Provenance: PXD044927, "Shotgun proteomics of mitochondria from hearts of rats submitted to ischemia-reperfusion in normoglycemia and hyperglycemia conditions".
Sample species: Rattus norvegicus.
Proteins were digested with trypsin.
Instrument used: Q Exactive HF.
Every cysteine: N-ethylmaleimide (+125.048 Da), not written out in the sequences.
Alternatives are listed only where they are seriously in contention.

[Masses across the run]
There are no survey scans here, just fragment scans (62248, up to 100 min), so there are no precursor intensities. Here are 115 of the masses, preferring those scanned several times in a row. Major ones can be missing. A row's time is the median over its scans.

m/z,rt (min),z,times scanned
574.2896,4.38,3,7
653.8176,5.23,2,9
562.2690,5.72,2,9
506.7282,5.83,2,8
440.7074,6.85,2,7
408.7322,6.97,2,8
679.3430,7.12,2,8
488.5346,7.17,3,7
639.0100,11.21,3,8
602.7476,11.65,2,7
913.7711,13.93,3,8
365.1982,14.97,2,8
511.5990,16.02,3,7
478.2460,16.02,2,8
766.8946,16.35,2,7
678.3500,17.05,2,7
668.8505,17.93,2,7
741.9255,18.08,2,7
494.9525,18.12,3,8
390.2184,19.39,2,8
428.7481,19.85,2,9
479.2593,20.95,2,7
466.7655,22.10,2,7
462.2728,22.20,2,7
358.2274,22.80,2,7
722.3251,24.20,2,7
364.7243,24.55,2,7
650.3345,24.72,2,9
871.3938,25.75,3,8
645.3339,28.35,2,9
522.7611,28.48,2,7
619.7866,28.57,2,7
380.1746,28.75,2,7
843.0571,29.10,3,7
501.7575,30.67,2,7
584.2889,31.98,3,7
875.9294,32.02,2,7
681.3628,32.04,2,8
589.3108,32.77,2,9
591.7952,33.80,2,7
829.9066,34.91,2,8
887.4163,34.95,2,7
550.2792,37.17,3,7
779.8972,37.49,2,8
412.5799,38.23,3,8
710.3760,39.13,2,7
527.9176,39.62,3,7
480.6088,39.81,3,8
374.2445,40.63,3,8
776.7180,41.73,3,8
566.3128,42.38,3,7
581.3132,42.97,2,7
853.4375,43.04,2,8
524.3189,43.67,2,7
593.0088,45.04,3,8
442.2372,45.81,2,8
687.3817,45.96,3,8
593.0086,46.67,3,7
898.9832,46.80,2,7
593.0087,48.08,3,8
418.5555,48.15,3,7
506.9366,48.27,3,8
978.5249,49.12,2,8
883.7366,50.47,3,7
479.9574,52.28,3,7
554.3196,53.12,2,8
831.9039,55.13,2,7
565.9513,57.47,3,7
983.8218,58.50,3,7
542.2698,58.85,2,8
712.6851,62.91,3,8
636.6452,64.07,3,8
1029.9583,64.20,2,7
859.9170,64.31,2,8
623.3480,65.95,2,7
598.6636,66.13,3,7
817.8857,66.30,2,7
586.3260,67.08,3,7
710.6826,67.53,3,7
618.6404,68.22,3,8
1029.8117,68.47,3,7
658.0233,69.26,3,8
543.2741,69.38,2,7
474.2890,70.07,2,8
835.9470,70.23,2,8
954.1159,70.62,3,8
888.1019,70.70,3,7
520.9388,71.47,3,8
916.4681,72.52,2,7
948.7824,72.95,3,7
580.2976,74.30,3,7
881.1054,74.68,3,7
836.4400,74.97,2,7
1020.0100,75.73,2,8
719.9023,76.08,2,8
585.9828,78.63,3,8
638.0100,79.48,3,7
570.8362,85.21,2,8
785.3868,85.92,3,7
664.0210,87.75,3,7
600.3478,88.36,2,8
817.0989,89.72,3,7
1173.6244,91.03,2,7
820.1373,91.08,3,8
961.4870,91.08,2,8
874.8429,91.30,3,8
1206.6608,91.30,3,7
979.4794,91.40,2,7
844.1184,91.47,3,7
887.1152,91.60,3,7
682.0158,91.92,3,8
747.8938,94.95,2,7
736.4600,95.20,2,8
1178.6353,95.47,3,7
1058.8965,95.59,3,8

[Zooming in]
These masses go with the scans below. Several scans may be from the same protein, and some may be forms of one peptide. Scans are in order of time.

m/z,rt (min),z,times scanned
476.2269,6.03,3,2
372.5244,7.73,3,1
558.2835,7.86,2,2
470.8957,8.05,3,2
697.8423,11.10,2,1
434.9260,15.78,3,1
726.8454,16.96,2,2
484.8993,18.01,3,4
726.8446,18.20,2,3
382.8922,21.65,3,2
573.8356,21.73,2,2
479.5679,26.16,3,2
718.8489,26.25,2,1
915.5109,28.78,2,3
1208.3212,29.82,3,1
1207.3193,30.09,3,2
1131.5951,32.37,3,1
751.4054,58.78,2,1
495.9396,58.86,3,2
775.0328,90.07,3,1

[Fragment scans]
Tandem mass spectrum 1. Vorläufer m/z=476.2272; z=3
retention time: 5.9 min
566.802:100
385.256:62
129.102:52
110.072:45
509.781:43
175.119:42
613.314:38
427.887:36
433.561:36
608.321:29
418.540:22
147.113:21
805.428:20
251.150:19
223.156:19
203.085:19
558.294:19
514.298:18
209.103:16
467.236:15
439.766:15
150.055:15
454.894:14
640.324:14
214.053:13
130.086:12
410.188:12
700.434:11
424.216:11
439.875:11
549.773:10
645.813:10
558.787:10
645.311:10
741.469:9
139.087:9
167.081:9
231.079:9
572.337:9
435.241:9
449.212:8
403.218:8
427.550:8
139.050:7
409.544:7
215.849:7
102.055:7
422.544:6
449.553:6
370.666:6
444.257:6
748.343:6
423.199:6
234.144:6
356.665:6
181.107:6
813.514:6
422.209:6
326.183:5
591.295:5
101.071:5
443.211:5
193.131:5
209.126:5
Peptide: M[Oxidation]M[Oxidation]NGRPGHEPLR - 99%
Fragment ions: [(175.119, "y1"), (385.256, "y3"), (193.131, "y3²⁺"), (514.298, "y4"), (326.183, "y5²⁺"), (805.428, "y7"), (403.218, "y7²⁺"), (509.781, "y9²⁺"), (566.802, "y10²⁺"), (640.324, "y11²⁺"), (558.294, "y10-NH3²⁺"), (608.321, "y11-CH4SO²⁺"), (231.079, "b2-CH4SO"), (454.894, "precursor-CH4SO³⁺"), (102.055, "imm E"), (110.072, "imm H")]

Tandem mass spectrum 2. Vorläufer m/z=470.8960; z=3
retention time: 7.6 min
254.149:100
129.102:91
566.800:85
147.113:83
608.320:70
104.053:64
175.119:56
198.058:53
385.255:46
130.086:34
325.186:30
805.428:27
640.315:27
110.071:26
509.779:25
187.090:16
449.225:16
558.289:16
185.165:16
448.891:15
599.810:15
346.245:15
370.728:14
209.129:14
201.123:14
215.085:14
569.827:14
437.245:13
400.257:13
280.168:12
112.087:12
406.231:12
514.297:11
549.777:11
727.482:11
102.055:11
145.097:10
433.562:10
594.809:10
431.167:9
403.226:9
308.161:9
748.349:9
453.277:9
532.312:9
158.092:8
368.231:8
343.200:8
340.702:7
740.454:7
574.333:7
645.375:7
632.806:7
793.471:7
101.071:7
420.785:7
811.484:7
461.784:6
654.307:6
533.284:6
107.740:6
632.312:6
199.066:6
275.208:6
Compared with scan 1, this peptide measures about 15.99 Da lighter. Shared peaks include that scan's y1, y3, y4, y7, y9²⁺, y10²⁺ and y11²⁺.
Peptide: MM[Oxidation]NGRPGHEPLR - 75% / M[Oxidation]MNGRPGHEPLR - 25%
Fragment ions, assuming the first: [(175.119, "y1"), (385.255, "y3"), (514.297, "y4"), (805.428, "y7"), (509.779, "y9²⁺"), (566.800, "y10²⁺"), (640.315, "y11²⁺"), (158.092, "y1-NH3"), (368.231, "y3-NH3"), (558.289, "y10-NH3²⁺"), (608.320, "y11-CH4SO²⁺"), (215.085, "b2-CH4SO"), (102.055, "imm E"), (104.053, "imm M"), (110.071, "imm H"), (112.087, "imm R-NH3")]

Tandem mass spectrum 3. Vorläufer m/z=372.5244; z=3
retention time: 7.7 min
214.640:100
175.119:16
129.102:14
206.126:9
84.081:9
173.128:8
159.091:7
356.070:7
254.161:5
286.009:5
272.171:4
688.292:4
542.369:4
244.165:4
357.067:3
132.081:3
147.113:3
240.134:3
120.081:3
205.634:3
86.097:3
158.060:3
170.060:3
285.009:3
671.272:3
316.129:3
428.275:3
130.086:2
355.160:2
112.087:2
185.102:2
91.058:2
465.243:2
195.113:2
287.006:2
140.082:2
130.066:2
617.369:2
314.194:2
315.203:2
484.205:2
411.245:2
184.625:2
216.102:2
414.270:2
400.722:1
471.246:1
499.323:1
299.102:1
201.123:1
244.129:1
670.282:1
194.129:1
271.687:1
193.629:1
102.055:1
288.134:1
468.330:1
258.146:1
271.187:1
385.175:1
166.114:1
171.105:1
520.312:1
Peptide: WEEKDPRR - 99%
Fragment ions: [(175.119, "y1"), (166.114, "y2²⁺"), (428.275, "y3"), (214.640, "y3²⁺"), (400.722, "y6²⁺"), (465.243, "y7²⁺"), (316.129, "b2"), (688.292, "b5"), (314.194, "y2-NH3"), (411.245, "y3-NH3"), (206.126, "y3-NH3²⁺"), (670.282, "b5-H2O"), (671.272, "b5-NH3"), (288.134, "a2"), (240.134, "internal EK-H2O"), (244.129, "internal KD"), (254.161, "internal PR"), (258.146, "internal EK"), (84.081, "imm K-NH3"), (102.055, "imm E"), (112.087, "imm R-NH3"), (159.091, "imm W")]

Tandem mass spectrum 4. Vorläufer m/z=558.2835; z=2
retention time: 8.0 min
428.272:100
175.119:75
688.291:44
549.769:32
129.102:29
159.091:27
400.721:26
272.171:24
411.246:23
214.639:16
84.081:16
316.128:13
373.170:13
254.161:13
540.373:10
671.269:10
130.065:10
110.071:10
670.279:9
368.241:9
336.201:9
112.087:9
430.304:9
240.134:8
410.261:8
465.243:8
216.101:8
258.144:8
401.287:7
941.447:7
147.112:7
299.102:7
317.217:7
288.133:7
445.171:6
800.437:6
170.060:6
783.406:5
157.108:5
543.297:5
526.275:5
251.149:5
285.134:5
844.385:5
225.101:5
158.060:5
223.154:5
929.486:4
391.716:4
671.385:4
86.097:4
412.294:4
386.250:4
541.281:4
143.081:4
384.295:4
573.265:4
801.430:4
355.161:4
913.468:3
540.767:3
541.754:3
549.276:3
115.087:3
The same neutral mass as scan 3, in a different charge state and at about the same time. Recurring here: scan 3's b2, b5, y1, y3, y6²⁺ and y7²⁺.
Peptide: WEEKDPRR - 99%
Fragment ions: [(175.119, "y1"), (428.272, "y3"), (543.297, "y4"), (336.201, "y5²⁺"), (800.437, "y6"), (400.721, "y6²⁺"), (929.486, "y7"), (465.243, "y7²⁺"), (316.128, "b2"), (445.171, "b3"), (573.265, "b4"), (688.291, "b5"), (941.447, "b7"), (157.108, "y1-H2O"), (410.261, "y3-H2O"), (411.246, "y3-NH3"), (526.275, "y4-NH3"), (783.406, "y6-NH3"), (391.716, "y6-H2O²⁺"), (670.279, "b5-H2O"), (671.269, "b5-NH3"), (288.133, "a2"), (549.276, "precursor-H2O²⁺"), (549.769, "precursor-NH3²⁺"), (240.134, "internal EK-H2O"), (254.161, "internal PR"), (258.144, "internal EK"), (355.161, "internal EKD-H2O"), (373.170, "internal EKD"), (84.081, "imm K-NH3"), (112.087, "imm R-NH3"), (159.091, "imm W")]

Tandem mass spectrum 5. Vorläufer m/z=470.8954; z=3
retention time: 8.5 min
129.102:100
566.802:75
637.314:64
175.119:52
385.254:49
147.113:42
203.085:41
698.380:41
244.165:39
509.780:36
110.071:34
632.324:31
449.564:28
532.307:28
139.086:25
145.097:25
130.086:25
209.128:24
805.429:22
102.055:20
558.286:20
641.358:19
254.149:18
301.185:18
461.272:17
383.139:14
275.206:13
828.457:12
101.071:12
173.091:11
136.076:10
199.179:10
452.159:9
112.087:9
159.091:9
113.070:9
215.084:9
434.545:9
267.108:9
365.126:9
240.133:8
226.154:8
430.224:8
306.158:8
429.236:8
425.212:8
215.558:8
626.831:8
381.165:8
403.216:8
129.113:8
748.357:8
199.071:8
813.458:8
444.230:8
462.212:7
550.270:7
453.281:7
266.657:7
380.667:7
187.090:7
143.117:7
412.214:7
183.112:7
Compared with scan 1, this peptide measures about 16.00 Da lighter. Recurring here: that scan's y1, y3, y7, y7²⁺, y9²⁺ and y10²⁺. Moved by the same mass, divided by the ion's charge: that scan's y11²⁺ to 632.324.
Peptide: M[Oxidation]MNGRPGHEPLR - 95%
Fragment ions: [(175.119, "y1"), (385.254, "y3"), (805.429, "y7"), (403.216, "y7²⁺"), (509.780, "y9²⁺"), (566.802, "y10²⁺"), (632.324, "y11²⁺"), (380.667, "b7²⁺"), (558.286, "y10-NH3²⁺"), (215.084, "b2-CH4SO"), (365.126, "a3"), (449.564, "precursor-CH4SO³⁺"), (102.055, "imm E"), (110.071, "imm H"), (112.087, "imm R-NH3"), (129.113, "imm R")]
Probably co-isolated: ILREEGPK, 2+, precursor 471.27. Ions: y1 147.113, y2 244.165, y3 301.185, b5 641.358, b6 698.380, y7 828.457

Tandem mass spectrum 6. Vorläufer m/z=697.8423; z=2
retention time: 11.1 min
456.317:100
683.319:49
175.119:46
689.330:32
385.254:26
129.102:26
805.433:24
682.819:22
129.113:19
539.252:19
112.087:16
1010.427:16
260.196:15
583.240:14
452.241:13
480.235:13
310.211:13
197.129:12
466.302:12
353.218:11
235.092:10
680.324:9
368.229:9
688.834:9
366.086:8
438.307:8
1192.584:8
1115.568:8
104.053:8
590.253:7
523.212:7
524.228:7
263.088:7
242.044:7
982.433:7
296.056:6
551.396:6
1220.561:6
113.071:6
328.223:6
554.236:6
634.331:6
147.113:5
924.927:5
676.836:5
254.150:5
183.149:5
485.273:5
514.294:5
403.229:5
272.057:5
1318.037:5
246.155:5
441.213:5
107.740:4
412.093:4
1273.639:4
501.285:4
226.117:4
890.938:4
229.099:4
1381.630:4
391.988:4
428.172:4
Relative to scan 5, the neutral mass is about 15.99 Da lighter. Shared peaks include that scan's y1, y3 and y7.
Peptide: MMNGRPGHEPLR - 99%
Fragment ions: [(175.119, "y1"), (385.254, "y3"), (514.294, "y4"), (805.433, "y7"), (263.088, "b2"), (590.253, "b5"), (1010.427, "b9"), (1220.561, "b11"), (368.229, "y3-NH3"), (634.331, "y5-NH3"), (1115.568, "y10-NH3"), (235.092, "a2"), (982.433, "a9"), (688.834, "precursor-H2O²⁺"), (689.330, "precursor-NH3²⁺"), (104.053, "imm M"), (112.087, "imm R-NH3"), (129.113, "imm R")]

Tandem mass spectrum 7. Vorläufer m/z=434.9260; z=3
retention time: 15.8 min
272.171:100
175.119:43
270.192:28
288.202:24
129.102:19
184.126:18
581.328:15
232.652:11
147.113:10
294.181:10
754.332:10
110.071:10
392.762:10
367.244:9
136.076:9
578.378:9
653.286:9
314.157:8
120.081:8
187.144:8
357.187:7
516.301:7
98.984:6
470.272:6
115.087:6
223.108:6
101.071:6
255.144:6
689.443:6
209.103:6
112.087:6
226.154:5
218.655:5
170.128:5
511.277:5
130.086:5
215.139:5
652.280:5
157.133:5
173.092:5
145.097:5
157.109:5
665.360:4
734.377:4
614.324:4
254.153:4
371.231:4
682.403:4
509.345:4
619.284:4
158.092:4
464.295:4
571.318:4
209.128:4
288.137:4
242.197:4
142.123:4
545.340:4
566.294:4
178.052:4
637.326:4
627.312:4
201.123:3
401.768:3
Peptide: RLPPPKLNDPR - 99%
Fragment ions: [(175.119, "y1"), (272.171, "y2"), (614.324, "y5"), (270.192, "b2"), (367.244, "b3"), (184.126, "b3²⁺"), (464.295, "b4"), (232.652, "b4²⁺"), (689.443, "b6"), (401.768, "b7²⁺"), (516.301, "b9²⁺"), (157.109, "y1-H2O"), (158.092, "y1-NH3"), (255.144, "y2-NH3"), (392.762, "b7-H2O²⁺"), (242.197, "a2"), (226.154, "internal PK"), (665.360, "internal PPKLND"), (112.087, "imm R-NH3")]

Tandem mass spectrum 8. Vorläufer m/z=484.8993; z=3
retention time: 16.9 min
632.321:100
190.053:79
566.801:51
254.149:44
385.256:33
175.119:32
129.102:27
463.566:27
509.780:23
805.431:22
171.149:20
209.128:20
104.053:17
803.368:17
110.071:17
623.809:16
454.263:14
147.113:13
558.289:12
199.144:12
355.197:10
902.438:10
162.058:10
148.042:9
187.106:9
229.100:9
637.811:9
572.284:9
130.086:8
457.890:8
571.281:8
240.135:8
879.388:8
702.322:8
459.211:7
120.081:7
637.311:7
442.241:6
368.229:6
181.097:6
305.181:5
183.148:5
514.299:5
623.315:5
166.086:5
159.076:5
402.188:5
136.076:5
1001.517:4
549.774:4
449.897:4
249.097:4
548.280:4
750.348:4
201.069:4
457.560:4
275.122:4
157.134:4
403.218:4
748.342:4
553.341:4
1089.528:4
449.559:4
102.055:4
Against scan 1, the neutral mass is about 26.02 Da heavier. Recurring here: that scan's y1, y3, y4, y7, y7²⁺, y9²⁺ and y10²⁺.
Peptide: [Acetyl]-M[Oxidation]MNGRPGHEPLR - 99%
Fragment ions: [(175.119, "y1"), (385.256, "y3"), (514.299, "y4"), (805.431, "y7"), (403.218, "y7²⁺"), (509.780, "y9²⁺"), (566.801, "y10²⁺"), (632.321, "y11²⁺"), (190.053, "b1"), (368.229, "y3-NH3"), (1001.517, "y9-NH3"), (558.289, "y10-NH3²⁺"), (623.315, "y11-H2O²⁺"), (623.809, "y11-NH3²⁺"), (162.058, "a1"), (463.566, "precursor-CH4SO³⁺"), (459.211, "internal MNGR"), (102.055, "imm E"), (104.053, "imm M"), (110.071, "imm H")]

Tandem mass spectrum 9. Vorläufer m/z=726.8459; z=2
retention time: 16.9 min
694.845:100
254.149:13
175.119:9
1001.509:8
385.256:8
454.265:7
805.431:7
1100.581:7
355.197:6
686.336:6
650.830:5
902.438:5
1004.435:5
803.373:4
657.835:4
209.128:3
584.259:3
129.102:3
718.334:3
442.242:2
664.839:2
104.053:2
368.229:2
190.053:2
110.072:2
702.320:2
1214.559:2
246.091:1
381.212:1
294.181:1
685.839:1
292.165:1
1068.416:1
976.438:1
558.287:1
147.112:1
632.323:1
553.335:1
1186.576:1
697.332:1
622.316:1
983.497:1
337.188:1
The same neutral mass as scan 8, in a different charge state and at about the same time. Shared peaks include that scan's b1, y1, y3, y7 and y11²⁺.
Peptide: [Acetyl]-M[Oxidation]MNGRPGHEPLR - 90%
Fragment ions: [(175.119, "y1"), (385.256, "y3"), (805.431, "y7"), (632.323, "y11²⁺"), (190.053, "b1"), (368.229, "y3-NH3"), (558.287, "y10-NH3²⁺"), (584.259, "b5-CH4SO"), (1004.435, "b9-CH4SO"), (694.845, "precursor-CH4SO²⁺"), (718.334, "precursor-NH3²⁺"), (104.053, "imm M"), (110.072, "imm H")]

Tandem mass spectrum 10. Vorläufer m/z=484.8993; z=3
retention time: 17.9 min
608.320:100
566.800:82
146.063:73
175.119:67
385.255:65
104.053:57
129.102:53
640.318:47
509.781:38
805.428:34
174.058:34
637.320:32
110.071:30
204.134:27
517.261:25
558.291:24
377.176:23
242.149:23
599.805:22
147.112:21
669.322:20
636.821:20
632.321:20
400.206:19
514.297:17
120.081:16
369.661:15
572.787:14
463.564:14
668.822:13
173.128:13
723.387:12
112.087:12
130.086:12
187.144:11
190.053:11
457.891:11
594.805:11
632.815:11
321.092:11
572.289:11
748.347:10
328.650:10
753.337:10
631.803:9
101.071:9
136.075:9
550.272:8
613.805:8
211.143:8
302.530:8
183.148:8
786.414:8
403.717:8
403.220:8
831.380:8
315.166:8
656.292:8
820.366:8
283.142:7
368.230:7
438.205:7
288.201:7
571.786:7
The same precursor as scan 8. A modification may sit on another residue here, which would move the fragments between the two sites. Recurring here: that scan's y1, y3, y4, y7, y7²⁺, y9²⁺ and y10²⁺.
Peptide: [Acetyl]-MM[Oxidation]NGRPGHEPLR - 65% / [Acetyl]-M[Oxidation]MNGRPGHEPLR - 30%
Fragment ions, assuming the first: [(175.119, "y1"), (288.201, "y2"), (385.255, "y3"), (514.297, "y4"), (805.428, "y7"), (403.220, "y7²⁺"), (509.781, "y9²⁺"), (566.800, "y10²⁺"), (640.318, "y11²⁺"), (174.058, "b1"), (321.092, "b2"), (368.230, "y3-NH3"), (558.291, "y10-NH3²⁺"), (608.320, "y11-CH4SO²⁺"), (631.803, "y11-NH3²⁺"), (146.063, "a1"), (463.564, "precursor-CH4SO³⁺"), (183.148, "internal PL-CO"), (211.143, "internal PL"), (104.053, "imm M"), (110.071, "imm H"), (112.087, "imm R-NH3")]

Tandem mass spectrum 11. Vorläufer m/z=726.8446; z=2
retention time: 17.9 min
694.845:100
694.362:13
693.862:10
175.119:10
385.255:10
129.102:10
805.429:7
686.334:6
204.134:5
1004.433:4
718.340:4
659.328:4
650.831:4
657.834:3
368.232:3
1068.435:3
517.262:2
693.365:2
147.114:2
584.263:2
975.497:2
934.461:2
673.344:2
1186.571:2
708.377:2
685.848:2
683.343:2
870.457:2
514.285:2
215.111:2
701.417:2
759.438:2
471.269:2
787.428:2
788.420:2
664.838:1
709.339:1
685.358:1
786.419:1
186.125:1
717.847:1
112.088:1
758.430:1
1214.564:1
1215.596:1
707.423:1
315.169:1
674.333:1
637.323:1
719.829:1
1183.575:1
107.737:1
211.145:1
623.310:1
Same neutral mass as scan 8, at another charge. Shared peaks include that scan's y1, y3 and y7.
Peptide: [Acetyl]-M[Oxidation]MNGRPGHEPLR - 60% / [Acetyl]-MM[Oxidation]NGRPGHEPLR - 30%
Fragment ions, assuming the first: [(175.119, "y1"), (385.255, "y3"), (708.377, "y6"), (805.429, "y7"), (1068.435, "b9"), (368.232, "y3-NH3"), (623.310, "y11-H2O²⁺"), (584.263, "b5-CH4SO"), (1004.433, "b9-CH4SO"), (1214.564, "b11-CH4SO"), (694.845, "precursor-CH4SO²⁺"), (112.088, "imm R-NH3")]

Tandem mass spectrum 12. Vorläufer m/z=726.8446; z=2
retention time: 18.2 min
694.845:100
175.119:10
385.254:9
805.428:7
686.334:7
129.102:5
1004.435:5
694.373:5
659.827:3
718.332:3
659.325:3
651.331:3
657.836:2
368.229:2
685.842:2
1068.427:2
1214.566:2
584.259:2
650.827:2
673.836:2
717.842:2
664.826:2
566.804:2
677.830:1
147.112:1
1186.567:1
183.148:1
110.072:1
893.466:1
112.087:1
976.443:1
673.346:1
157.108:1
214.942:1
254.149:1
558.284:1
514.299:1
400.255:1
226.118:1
The same neutral mass as scan 8, at another charge. The peaks in common include scan 8's y1, y3, y4, y7 and y10²⁺.
Peptide: [Acetyl]-M[Oxidation]MNGRPGHEPLR - 55% / [Acetyl]-MM[Oxidation]NGRPGHEPLR - 35%
Fragment ions, assuming the first: [(175.119, "y1"), (385.254, "y3"), (514.299, "y4"), (805.428, "y7"), (566.804, "y10²⁺"), (1068.427, "b9"), (157.108, "y1-H2O"), (368.229, "y3-NH3"), (558.284, "y10-NH3²⁺"), (584.259, "b5-CH4SO"), (1004.435, "b9-CH4SO"), (1214.566, "b11-CH4SO"), (694.845, "precursor-CH4SO²⁺"), (717.842, "precursor-H2O²⁺"), (718.332, "precursor-NH3²⁺"), (110.072, "imm H"), (112.087, "imm R-NH3")]

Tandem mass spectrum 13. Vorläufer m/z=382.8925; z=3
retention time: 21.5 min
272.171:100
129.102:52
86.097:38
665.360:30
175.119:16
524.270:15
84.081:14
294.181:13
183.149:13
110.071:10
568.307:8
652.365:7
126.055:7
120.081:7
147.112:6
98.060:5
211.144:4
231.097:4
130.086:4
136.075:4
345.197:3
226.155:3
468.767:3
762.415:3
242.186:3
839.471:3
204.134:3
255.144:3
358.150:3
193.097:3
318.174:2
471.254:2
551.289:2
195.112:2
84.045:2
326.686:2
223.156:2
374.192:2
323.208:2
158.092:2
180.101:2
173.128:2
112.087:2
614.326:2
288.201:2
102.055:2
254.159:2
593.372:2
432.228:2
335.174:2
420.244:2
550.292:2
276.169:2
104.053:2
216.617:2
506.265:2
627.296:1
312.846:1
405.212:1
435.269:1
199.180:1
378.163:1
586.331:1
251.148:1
Compared with scan 7, the neutral mass is about 156.10 Da lighter. The peaks in common include that scan's y1, y2 and y5. Shifted by that mass: scan 7's b3 to 211.144 (b2 here).
Peptide: LPPPKLNDPR - 98%
Fragment ions: [(175.119, "y1"), (272.171, "y2"), (614.326, "y5"), (839.471, "y7"), (420.244, "y7²⁺"), (468.767, "y8²⁺"), (312.846, "y8³⁺"), (345.197, "y9³⁺"), (211.144, "b2"), (158.092, "y1-NH3"), (254.159, "y2-H2O"), (255.144, "y2-NH3"), (183.149, "a2"), (195.112, "internal PP"), (226.155, "internal PK"), (242.186, "internal KL"), (323.208, "internal PPK"), (471.254, "internal KLND"), (568.307, "internal PKLND"), (665.360, "internal PPKLND"), (84.081, "imm K-NH3"), (86.097, "imm L/I"), (112.087, "imm R-NH3")]

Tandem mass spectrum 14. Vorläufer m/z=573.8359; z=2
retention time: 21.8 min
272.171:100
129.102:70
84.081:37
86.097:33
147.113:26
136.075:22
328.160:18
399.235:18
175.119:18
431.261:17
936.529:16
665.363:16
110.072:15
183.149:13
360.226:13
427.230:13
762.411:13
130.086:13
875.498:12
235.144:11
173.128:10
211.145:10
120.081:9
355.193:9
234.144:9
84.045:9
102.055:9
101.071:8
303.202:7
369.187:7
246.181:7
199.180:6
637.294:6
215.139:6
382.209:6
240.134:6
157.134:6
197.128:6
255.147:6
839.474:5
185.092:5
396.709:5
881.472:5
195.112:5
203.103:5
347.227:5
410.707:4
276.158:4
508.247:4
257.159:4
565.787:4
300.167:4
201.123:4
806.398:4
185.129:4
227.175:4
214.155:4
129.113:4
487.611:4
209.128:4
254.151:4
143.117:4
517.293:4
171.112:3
The same neutral mass as scan 13, at another charge and at about the same time. Shared peaks include that scan's b2, y1, y2 and y7.
Peptide: LPPPKLNDPR - 95%
Fragment ions: [(175.119, "y1"), (272.171, "y2"), (839.474, "y7"), (936.529, "y8"), (517.293, "y9²⁺"), (211.145, "b2"), (875.498, "b8"), (255.147, "y2-NH3"), (369.187, "y3-H2O"), (183.149, "a2"), (665.363, "internal PPKLND"), (84.081, "imm K-NH3"), (86.097, "imm L/I"), (129.113, "imm R")]

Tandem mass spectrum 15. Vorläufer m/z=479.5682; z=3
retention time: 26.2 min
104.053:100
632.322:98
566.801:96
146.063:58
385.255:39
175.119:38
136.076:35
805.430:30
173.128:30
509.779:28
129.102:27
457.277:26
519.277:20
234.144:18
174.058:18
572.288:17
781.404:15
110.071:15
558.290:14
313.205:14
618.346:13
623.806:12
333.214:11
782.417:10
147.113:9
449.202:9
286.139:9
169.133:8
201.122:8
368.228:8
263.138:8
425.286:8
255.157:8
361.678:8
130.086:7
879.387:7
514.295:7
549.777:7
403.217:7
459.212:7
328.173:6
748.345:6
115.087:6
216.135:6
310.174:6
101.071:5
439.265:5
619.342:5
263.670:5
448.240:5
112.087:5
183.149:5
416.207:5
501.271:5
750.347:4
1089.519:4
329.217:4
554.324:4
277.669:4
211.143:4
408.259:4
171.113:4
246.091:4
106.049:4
Relative to scan 8, this peptide measures about 15.99 Da lighter. Shared peaks include that scan's y1, y3, y4, y7, y7²⁺, y9²⁺, y10²⁺ and y11²⁺. Shifted by that mass: that scan's b1 to 174.058.
Peptide: [Acetyl]-MMNGRPGHEPLR - 99%
Fragment ions: [(175.119, "y1"), (385.255, "y3"), (514.295, "y4"), (805.430, "y7"), (403.217, "y7²⁺"), (509.779, "y9²⁺"), (566.801, "y10²⁺"), (632.322, "y11²⁺"), (174.058, "b1"), (368.228, "y3-NH3"), (501.271, "y9-NH3²⁺"), (558.290, "y10-NH3²⁺"), (623.806, "y11-NH3²⁺"), (146.063, "a1"), (183.149, "internal PL-CO"), (211.143, "internal PL"), (246.091, "internal MN"), (328.173, "internal NGR"), (459.212, "internal MNGR"), (104.053, "imm M"), (110.071, "imm H"), (112.087, "imm R-NH3")]
Probably co-isolated: TVKQPVYVADVSK, 3+, precursor 478.60. Ions: y1 147.113, b2 201.122, y2 234.144, b3 329.217, y3 333.214, y4 448.240, b4 457.277, y5 519.277, b5 554.324, y6 618.346, y7 781.404

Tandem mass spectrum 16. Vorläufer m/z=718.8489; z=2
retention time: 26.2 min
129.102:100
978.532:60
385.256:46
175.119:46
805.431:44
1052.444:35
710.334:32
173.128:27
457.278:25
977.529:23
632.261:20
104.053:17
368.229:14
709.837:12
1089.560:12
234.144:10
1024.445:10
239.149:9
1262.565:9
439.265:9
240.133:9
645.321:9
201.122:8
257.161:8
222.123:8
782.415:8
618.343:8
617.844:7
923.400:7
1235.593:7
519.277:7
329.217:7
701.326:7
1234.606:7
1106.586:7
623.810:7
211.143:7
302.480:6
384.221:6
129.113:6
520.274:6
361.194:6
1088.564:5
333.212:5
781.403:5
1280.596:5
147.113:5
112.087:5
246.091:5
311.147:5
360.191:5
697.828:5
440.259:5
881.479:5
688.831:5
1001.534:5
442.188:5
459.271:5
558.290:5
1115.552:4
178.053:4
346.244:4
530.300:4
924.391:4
Same neutral mass as scan 15, in a different charge state and at about the same time. Shared peaks include that scan's y1, y3 and y7.
Peptide: [Acetyl]-MMNGRPGHEPLR - 90%
Fragment ions: [(175.119, "y1"), (385.256, "y3"), (805.431, "y7"), (632.261, "b5"), (923.400, "b8"), (1052.444, "b9"), (1262.565, "b11"), (368.229, "y3-NH3"), (1001.534, "y9-NH3"), (1115.552, "y10-NH3"), (558.290, "y10-NH3²⁺"), (623.810, "y11-NH3²⁺"), (1024.445, "a9"), (709.837, "precursor-H2O²⁺"), (710.334, "precursor-NH3²⁺"), (104.053, "imm M"), (112.087, "imm R-NH3"), (129.113, "imm R")]
Probably co-isolated: TVKQPVYVADVSK, 2+, precursor 717.40. Ions: y1 147.113, b2 201.122, y2 234.144, b3 329.217, y3 333.212, b4 457.278, y5 519.277, y6 618.343, y9 977.529

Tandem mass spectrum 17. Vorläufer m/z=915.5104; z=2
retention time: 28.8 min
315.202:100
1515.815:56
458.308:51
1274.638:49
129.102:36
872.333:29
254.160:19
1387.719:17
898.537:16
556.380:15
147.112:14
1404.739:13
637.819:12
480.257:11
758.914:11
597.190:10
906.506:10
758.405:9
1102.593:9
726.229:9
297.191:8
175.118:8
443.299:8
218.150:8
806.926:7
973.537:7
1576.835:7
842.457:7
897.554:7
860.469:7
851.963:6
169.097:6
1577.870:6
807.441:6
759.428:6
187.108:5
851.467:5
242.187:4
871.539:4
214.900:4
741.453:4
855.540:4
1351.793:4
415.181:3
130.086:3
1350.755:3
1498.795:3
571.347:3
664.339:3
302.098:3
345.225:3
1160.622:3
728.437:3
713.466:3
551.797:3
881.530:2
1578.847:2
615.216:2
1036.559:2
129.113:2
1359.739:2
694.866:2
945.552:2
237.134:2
Peptide: PRPEPSPVIEGDLKPAK - 99%
Fragment ions: [(147.112, "y1"), (218.150, "y2"), (315.202, "y3"), (443.299, "y4"), (556.380, "y5"), (728.437, "y7"), (1350.755, "y13"), (1576.835, "y15"), (254.160, "b2"), (480.257, "b4"), (664.339, "b6"), (860.469, "b8"), (973.537, "b9"), (1102.593, "b10"), (551.797, "b10²⁺"), (1274.638, "b12"), (637.819, "b12²⁺"), (1387.719, "b13"), (1515.815, "b14"), (758.405, "b14²⁺"), (806.926, "b15²⁺"), (842.457, "b16²⁺"), (129.102, "y1-H2O"), (130.086, "y1-NH3"), (297.191, "y3-H2O"), (237.134, "b2-NH3"), (1498.795, "b14-NH3"), (945.552, "a9"), (906.506, "precursor-H2O²⁺"), (169.097, "internal PA"), (242.187, "internal LK"), (302.098, "internal EGD"), (415.181, "internal IEGD"), (129.113, "imm R")]

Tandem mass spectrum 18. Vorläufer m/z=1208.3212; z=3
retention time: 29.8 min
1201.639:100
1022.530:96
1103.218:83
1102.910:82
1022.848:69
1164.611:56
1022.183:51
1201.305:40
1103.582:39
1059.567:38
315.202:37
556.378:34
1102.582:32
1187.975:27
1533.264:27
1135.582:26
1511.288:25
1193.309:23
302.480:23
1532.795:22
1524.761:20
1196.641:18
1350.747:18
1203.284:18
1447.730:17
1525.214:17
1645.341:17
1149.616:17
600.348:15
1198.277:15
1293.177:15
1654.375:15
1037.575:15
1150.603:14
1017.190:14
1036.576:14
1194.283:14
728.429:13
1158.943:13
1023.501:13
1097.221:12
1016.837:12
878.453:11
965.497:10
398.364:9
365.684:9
Peptide: VKTDRPLPENPYHSRPRPEPSPVIEGDLKPAK picked at isotope +3 - 90%
Fragment ions: [(315.202, "y3"), (556.378, "y5"), (728.429, "y7"), (1350.747, "y13"), (600.348, "b5"), (1036.576, "b9"), (1150.603, "b10"), (1022.530, "b17²⁺"), (1135.582, "b19²⁺"), (1532.795, "b27²⁺"), (1201.305, "precursor-H2O³⁺"), (1201.639, "precursor-NH3³⁺"), (1037.575, "b9 M+1")]

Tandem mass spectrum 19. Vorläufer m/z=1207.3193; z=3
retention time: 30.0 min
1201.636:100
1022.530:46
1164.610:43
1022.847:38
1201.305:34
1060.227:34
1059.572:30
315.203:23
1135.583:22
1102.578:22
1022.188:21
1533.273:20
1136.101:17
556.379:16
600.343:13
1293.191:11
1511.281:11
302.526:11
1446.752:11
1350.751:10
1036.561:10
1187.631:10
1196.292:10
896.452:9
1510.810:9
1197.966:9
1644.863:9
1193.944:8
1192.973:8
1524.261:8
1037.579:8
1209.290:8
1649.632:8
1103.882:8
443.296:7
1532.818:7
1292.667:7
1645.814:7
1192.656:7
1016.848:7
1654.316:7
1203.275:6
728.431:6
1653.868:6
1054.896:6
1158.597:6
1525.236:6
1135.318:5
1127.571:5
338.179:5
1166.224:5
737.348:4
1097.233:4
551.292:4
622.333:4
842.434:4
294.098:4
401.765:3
Against scan 17, this peptide measures about 1789.93 Da heavier. The peaks in common include that scan's y3, y4, y5, y7 and y13. Shifted by that mass, divided by the ion's charge: scan 17's b10²⁺ to 1446.752 (b25²⁺ here).
Peptide: VKTDRPLPENPYHSRPRPEPSPVIEGDLKPAK - 90%
Fragment ions: [(315.203, "y3"), (443.296, "y4"), (556.379, "y5"), (728.431, "y7"), (1350.751, "y13"), (1292.667, "y23²⁺"), (1510.810, "y27²⁺"), (600.343, "b5"), (1036.561, "b9"), (1022.530, "b17²⁺"), (1135.583, "b19²⁺"), (1446.752, "b25²⁺"), (1524.261, "b27-NH3²⁺"), (1644.863, "b29-NH3²⁺"), (1201.305, "precursor-H2O³⁺"), (1201.636, "precursor-NH3³⁺")]

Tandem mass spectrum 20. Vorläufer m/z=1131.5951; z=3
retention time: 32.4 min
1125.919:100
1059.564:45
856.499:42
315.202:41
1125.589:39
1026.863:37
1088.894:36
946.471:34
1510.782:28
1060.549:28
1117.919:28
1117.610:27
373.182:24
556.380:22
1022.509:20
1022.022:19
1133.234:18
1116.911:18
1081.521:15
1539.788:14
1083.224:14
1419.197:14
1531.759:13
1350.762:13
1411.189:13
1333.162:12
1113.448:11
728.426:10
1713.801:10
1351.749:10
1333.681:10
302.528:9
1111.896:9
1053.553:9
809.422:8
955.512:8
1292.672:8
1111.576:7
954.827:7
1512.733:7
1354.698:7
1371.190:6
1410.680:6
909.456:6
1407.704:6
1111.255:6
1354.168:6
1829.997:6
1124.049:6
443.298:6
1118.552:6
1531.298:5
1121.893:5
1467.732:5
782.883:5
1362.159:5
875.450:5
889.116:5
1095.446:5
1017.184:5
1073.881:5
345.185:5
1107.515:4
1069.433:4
Compared with scan 19, this peptide measures about 227.17 Da lighter. Recurring here: that scan's y3, y4, y5, y7, y13, y23²⁺ and y27²⁺. Moved by the same mass, divided by the ion's charge: that scan's b25²⁺ to 1333.162 (b23²⁺ here).
Peptide: TDRPLPENPYHSRPRPEPSPVIEGDLKPAK - 90%
Fragment ions: [(315.202, "y3"), (443.298, "y4"), (556.380, "y5"), (728.426, "y7"), (1350.762, "y13"), (1829.997, "y17"), (1292.672, "y23²⁺"), (1510.782, "y27²⁺"), (1059.564, "y28³⁺"), (373.182, "b3"), (809.422, "b7"), (1022.022, "b17²⁺"), (1333.162, "b23²⁺"), (1419.197, "b25²⁺"), (1539.788, "b27²⁺"), (1410.680, "b25-NH3²⁺"), (1531.298, "b27-NH3²⁺"), (345.185, "a3"), (1125.589, "precursor-H2O³⁺"), (1125.919, "precursor-NH3³⁺"), (1411.189, "b25-NH3²⁺ M+1")]

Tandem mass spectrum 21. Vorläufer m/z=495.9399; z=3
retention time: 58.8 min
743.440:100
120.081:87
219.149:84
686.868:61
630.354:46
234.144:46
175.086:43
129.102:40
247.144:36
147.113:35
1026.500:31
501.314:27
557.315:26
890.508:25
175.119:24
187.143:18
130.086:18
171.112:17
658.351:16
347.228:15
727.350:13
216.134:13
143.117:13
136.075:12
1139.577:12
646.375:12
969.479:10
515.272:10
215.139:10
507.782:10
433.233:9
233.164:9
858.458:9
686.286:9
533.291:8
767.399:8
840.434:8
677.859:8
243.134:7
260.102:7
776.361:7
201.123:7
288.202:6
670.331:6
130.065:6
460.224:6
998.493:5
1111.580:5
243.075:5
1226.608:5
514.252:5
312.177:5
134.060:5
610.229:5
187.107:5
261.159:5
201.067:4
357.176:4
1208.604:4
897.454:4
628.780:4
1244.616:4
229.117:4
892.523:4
Peptide: LGW[Oxidation]VRPDLGELSK - 90%
Fragment ions: [(147.113, "y1"), (234.144, "y2"), (347.228, "y3"), (533.291, "y5"), (646.375, "y6"), (858.458, "y8"), (507.782, "y9²⁺"), (557.315, "y10²⁺"), (658.351, "y11²⁺"), (686.868, "y12²⁺"), (171.112, "b2"), (840.434, "b7"), (1139.577, "b10"), (129.102, "y1-H2O"), (130.086, "y1-NH3"), (216.134, "y2-H2O"), (677.859, "y12-H2O²⁺"), (143.117, "a2"), (1111.580, "a10"), (515.272, "internal GW[Oxidation]VR")]

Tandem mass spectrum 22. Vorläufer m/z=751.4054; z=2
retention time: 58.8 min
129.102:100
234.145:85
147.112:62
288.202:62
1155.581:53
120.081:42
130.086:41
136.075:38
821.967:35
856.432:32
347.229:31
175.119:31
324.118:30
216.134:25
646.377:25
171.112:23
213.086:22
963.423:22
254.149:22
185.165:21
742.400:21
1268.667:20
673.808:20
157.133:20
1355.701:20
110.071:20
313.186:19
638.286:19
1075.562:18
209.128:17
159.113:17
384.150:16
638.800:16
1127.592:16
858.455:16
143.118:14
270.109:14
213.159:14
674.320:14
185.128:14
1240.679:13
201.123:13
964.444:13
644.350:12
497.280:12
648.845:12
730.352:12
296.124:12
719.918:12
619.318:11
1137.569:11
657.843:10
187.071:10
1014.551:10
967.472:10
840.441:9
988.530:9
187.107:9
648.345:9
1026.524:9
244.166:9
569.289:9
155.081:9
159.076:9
Against scan 21, the neutral mass is about 16.00 Da heavier. Recurring here: scan 21's b2, y1, y2, y3, y6 and y8. Shifted by that mass: scan 21's b7 to 856.432, b10 to 1155.581.
Peptide: LGW[Dioxidation]VRPDLGELSK - 85% / anything else - 15%
Fragment ions: [(147.112, "y1"), (234.145, "y2"), (347.229, "y3"), (646.377, "y6"), (858.455, "y8"), (1014.551, "y9"), (171.112, "b2"), (644.350, "b5"), (856.432, "b7"), (1026.524, "b9"), (1155.581, "b10"), (1268.667, "b11"), (1355.701, "b12"), (129.102, "y1-H2O"), (130.086, "y1-NH3"), (216.134, "y2-H2O"), (840.441, "y8-H2O"), (657.843, "y11-NH3²⁺"), (1137.569, "b10-H2O"), (569.289, "b10-H2O²⁺"), (143.118, "a2"), (742.400, "precursor-H2O²⁺")]

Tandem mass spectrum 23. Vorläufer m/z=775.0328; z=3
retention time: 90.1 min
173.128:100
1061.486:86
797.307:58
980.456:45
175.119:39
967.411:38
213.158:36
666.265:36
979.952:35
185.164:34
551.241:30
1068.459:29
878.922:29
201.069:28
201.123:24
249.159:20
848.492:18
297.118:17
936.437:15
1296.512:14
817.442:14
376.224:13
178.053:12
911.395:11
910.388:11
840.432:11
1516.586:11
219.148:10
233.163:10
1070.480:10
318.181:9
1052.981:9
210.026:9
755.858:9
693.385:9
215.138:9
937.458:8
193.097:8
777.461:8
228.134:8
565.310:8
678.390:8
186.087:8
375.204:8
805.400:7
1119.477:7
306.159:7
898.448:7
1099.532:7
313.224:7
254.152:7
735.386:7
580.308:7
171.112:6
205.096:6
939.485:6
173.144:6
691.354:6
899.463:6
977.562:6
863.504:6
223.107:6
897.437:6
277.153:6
Peptide: LVYIGFLGYCTGLMDNMMR picked at isotope +1 - 99%
Fragment ions: [(175.119, "y1"), (306.159, "y2"), (551.241, "y4"), (666.265, "y5"), (797.307, "y6"), (910.388, "y7"), (967.411, "y8"), (1068.459, "y9"), (1296.512, "y10"), (1516.586, "y12"), (213.158, "b2"), (376.224, "b3"), (693.385, "b6"), (863.504, "b8"), (185.164, "a2"), (318.181, "internal IGF"), (375.204, "internal GFLG"), (911.395, "y7 M+1")]

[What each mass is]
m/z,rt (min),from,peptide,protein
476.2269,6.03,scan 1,M[Oxidation]M[Oxidation]NGRPGHEPLR,Ndufc2
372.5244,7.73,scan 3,WEEKDPRR,Ndufa8
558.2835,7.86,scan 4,WEEKDPRR,Ndufa8
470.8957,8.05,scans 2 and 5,M[Oxidation]MNGRPGHEPLR,Ndufc2
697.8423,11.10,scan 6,MMNGRPGHEPLR,Ndufc2
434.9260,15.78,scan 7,RLPPPKLNDPR,Ndufc2
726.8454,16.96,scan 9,[Acetyl]-M[Oxidation]MNGRPGHEPLR,Ndufc2
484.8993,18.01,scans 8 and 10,[Acetyl]-M[Oxidation]MNGRPGHEPLR,Ndufc2
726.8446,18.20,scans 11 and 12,[Acetyl]-M[Oxidation]MNGRPGHEPLR (site uncertain),Ndufc2
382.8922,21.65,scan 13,LPPPKLNDPR,Ndufc2
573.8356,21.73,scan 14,LPPPKLNDPR,Ndufc2
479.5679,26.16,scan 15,[Acetyl]-MMNGRPGHEPLR,Ndufc2
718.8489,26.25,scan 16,[Acetyl]-MMNGRPGHEPLR,Ndufc2
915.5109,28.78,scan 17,PRPEPSPVIEGDLKPAK,Ndufa8
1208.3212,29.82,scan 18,VKTDRPLPENPYHSRPRPEPSPVIEGDLKPAK picked at isotope +3,Ndufa8
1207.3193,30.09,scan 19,VKTDRPLPENPYHSRPRPEPSPVIEGDLKPAK,Ndufa8
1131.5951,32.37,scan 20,TDRPLPENPYHSRPRPEPSPVIEGDLKPAK,Ndufa8
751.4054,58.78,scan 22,LGW[Dioxidation]VRPDLGELSK,Ndufa8
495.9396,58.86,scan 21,LGW[Oxidation]VRPDLGELSK,Ndufa8
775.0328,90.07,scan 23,LVYIGFLGYCTGLMDNMMR picked at isotope +1,Ndufc2

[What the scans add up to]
- Scans 1, 2, 5, 6, 7, 8, 9, 10, 11, 12, 13, 14, 15, 16 and 23: 4 peptides of NADH dehydrogenase [ubiquinone] 1 subunit C2 (Ndufc2, A6I691). These scans cover residues 1-12 and 20-49 of its 120 residues.
- Scans 3, 4, 17, 18, 19, 20, 21 and 22: 5 peptides of NADH dehydrogenase [ubiquinone] 1 alpha subcomplex subunit 8 (Ndufa8, F7EXQ7). These scans cover residues 99-106, 166-178 and 182-213 of its 223 residues.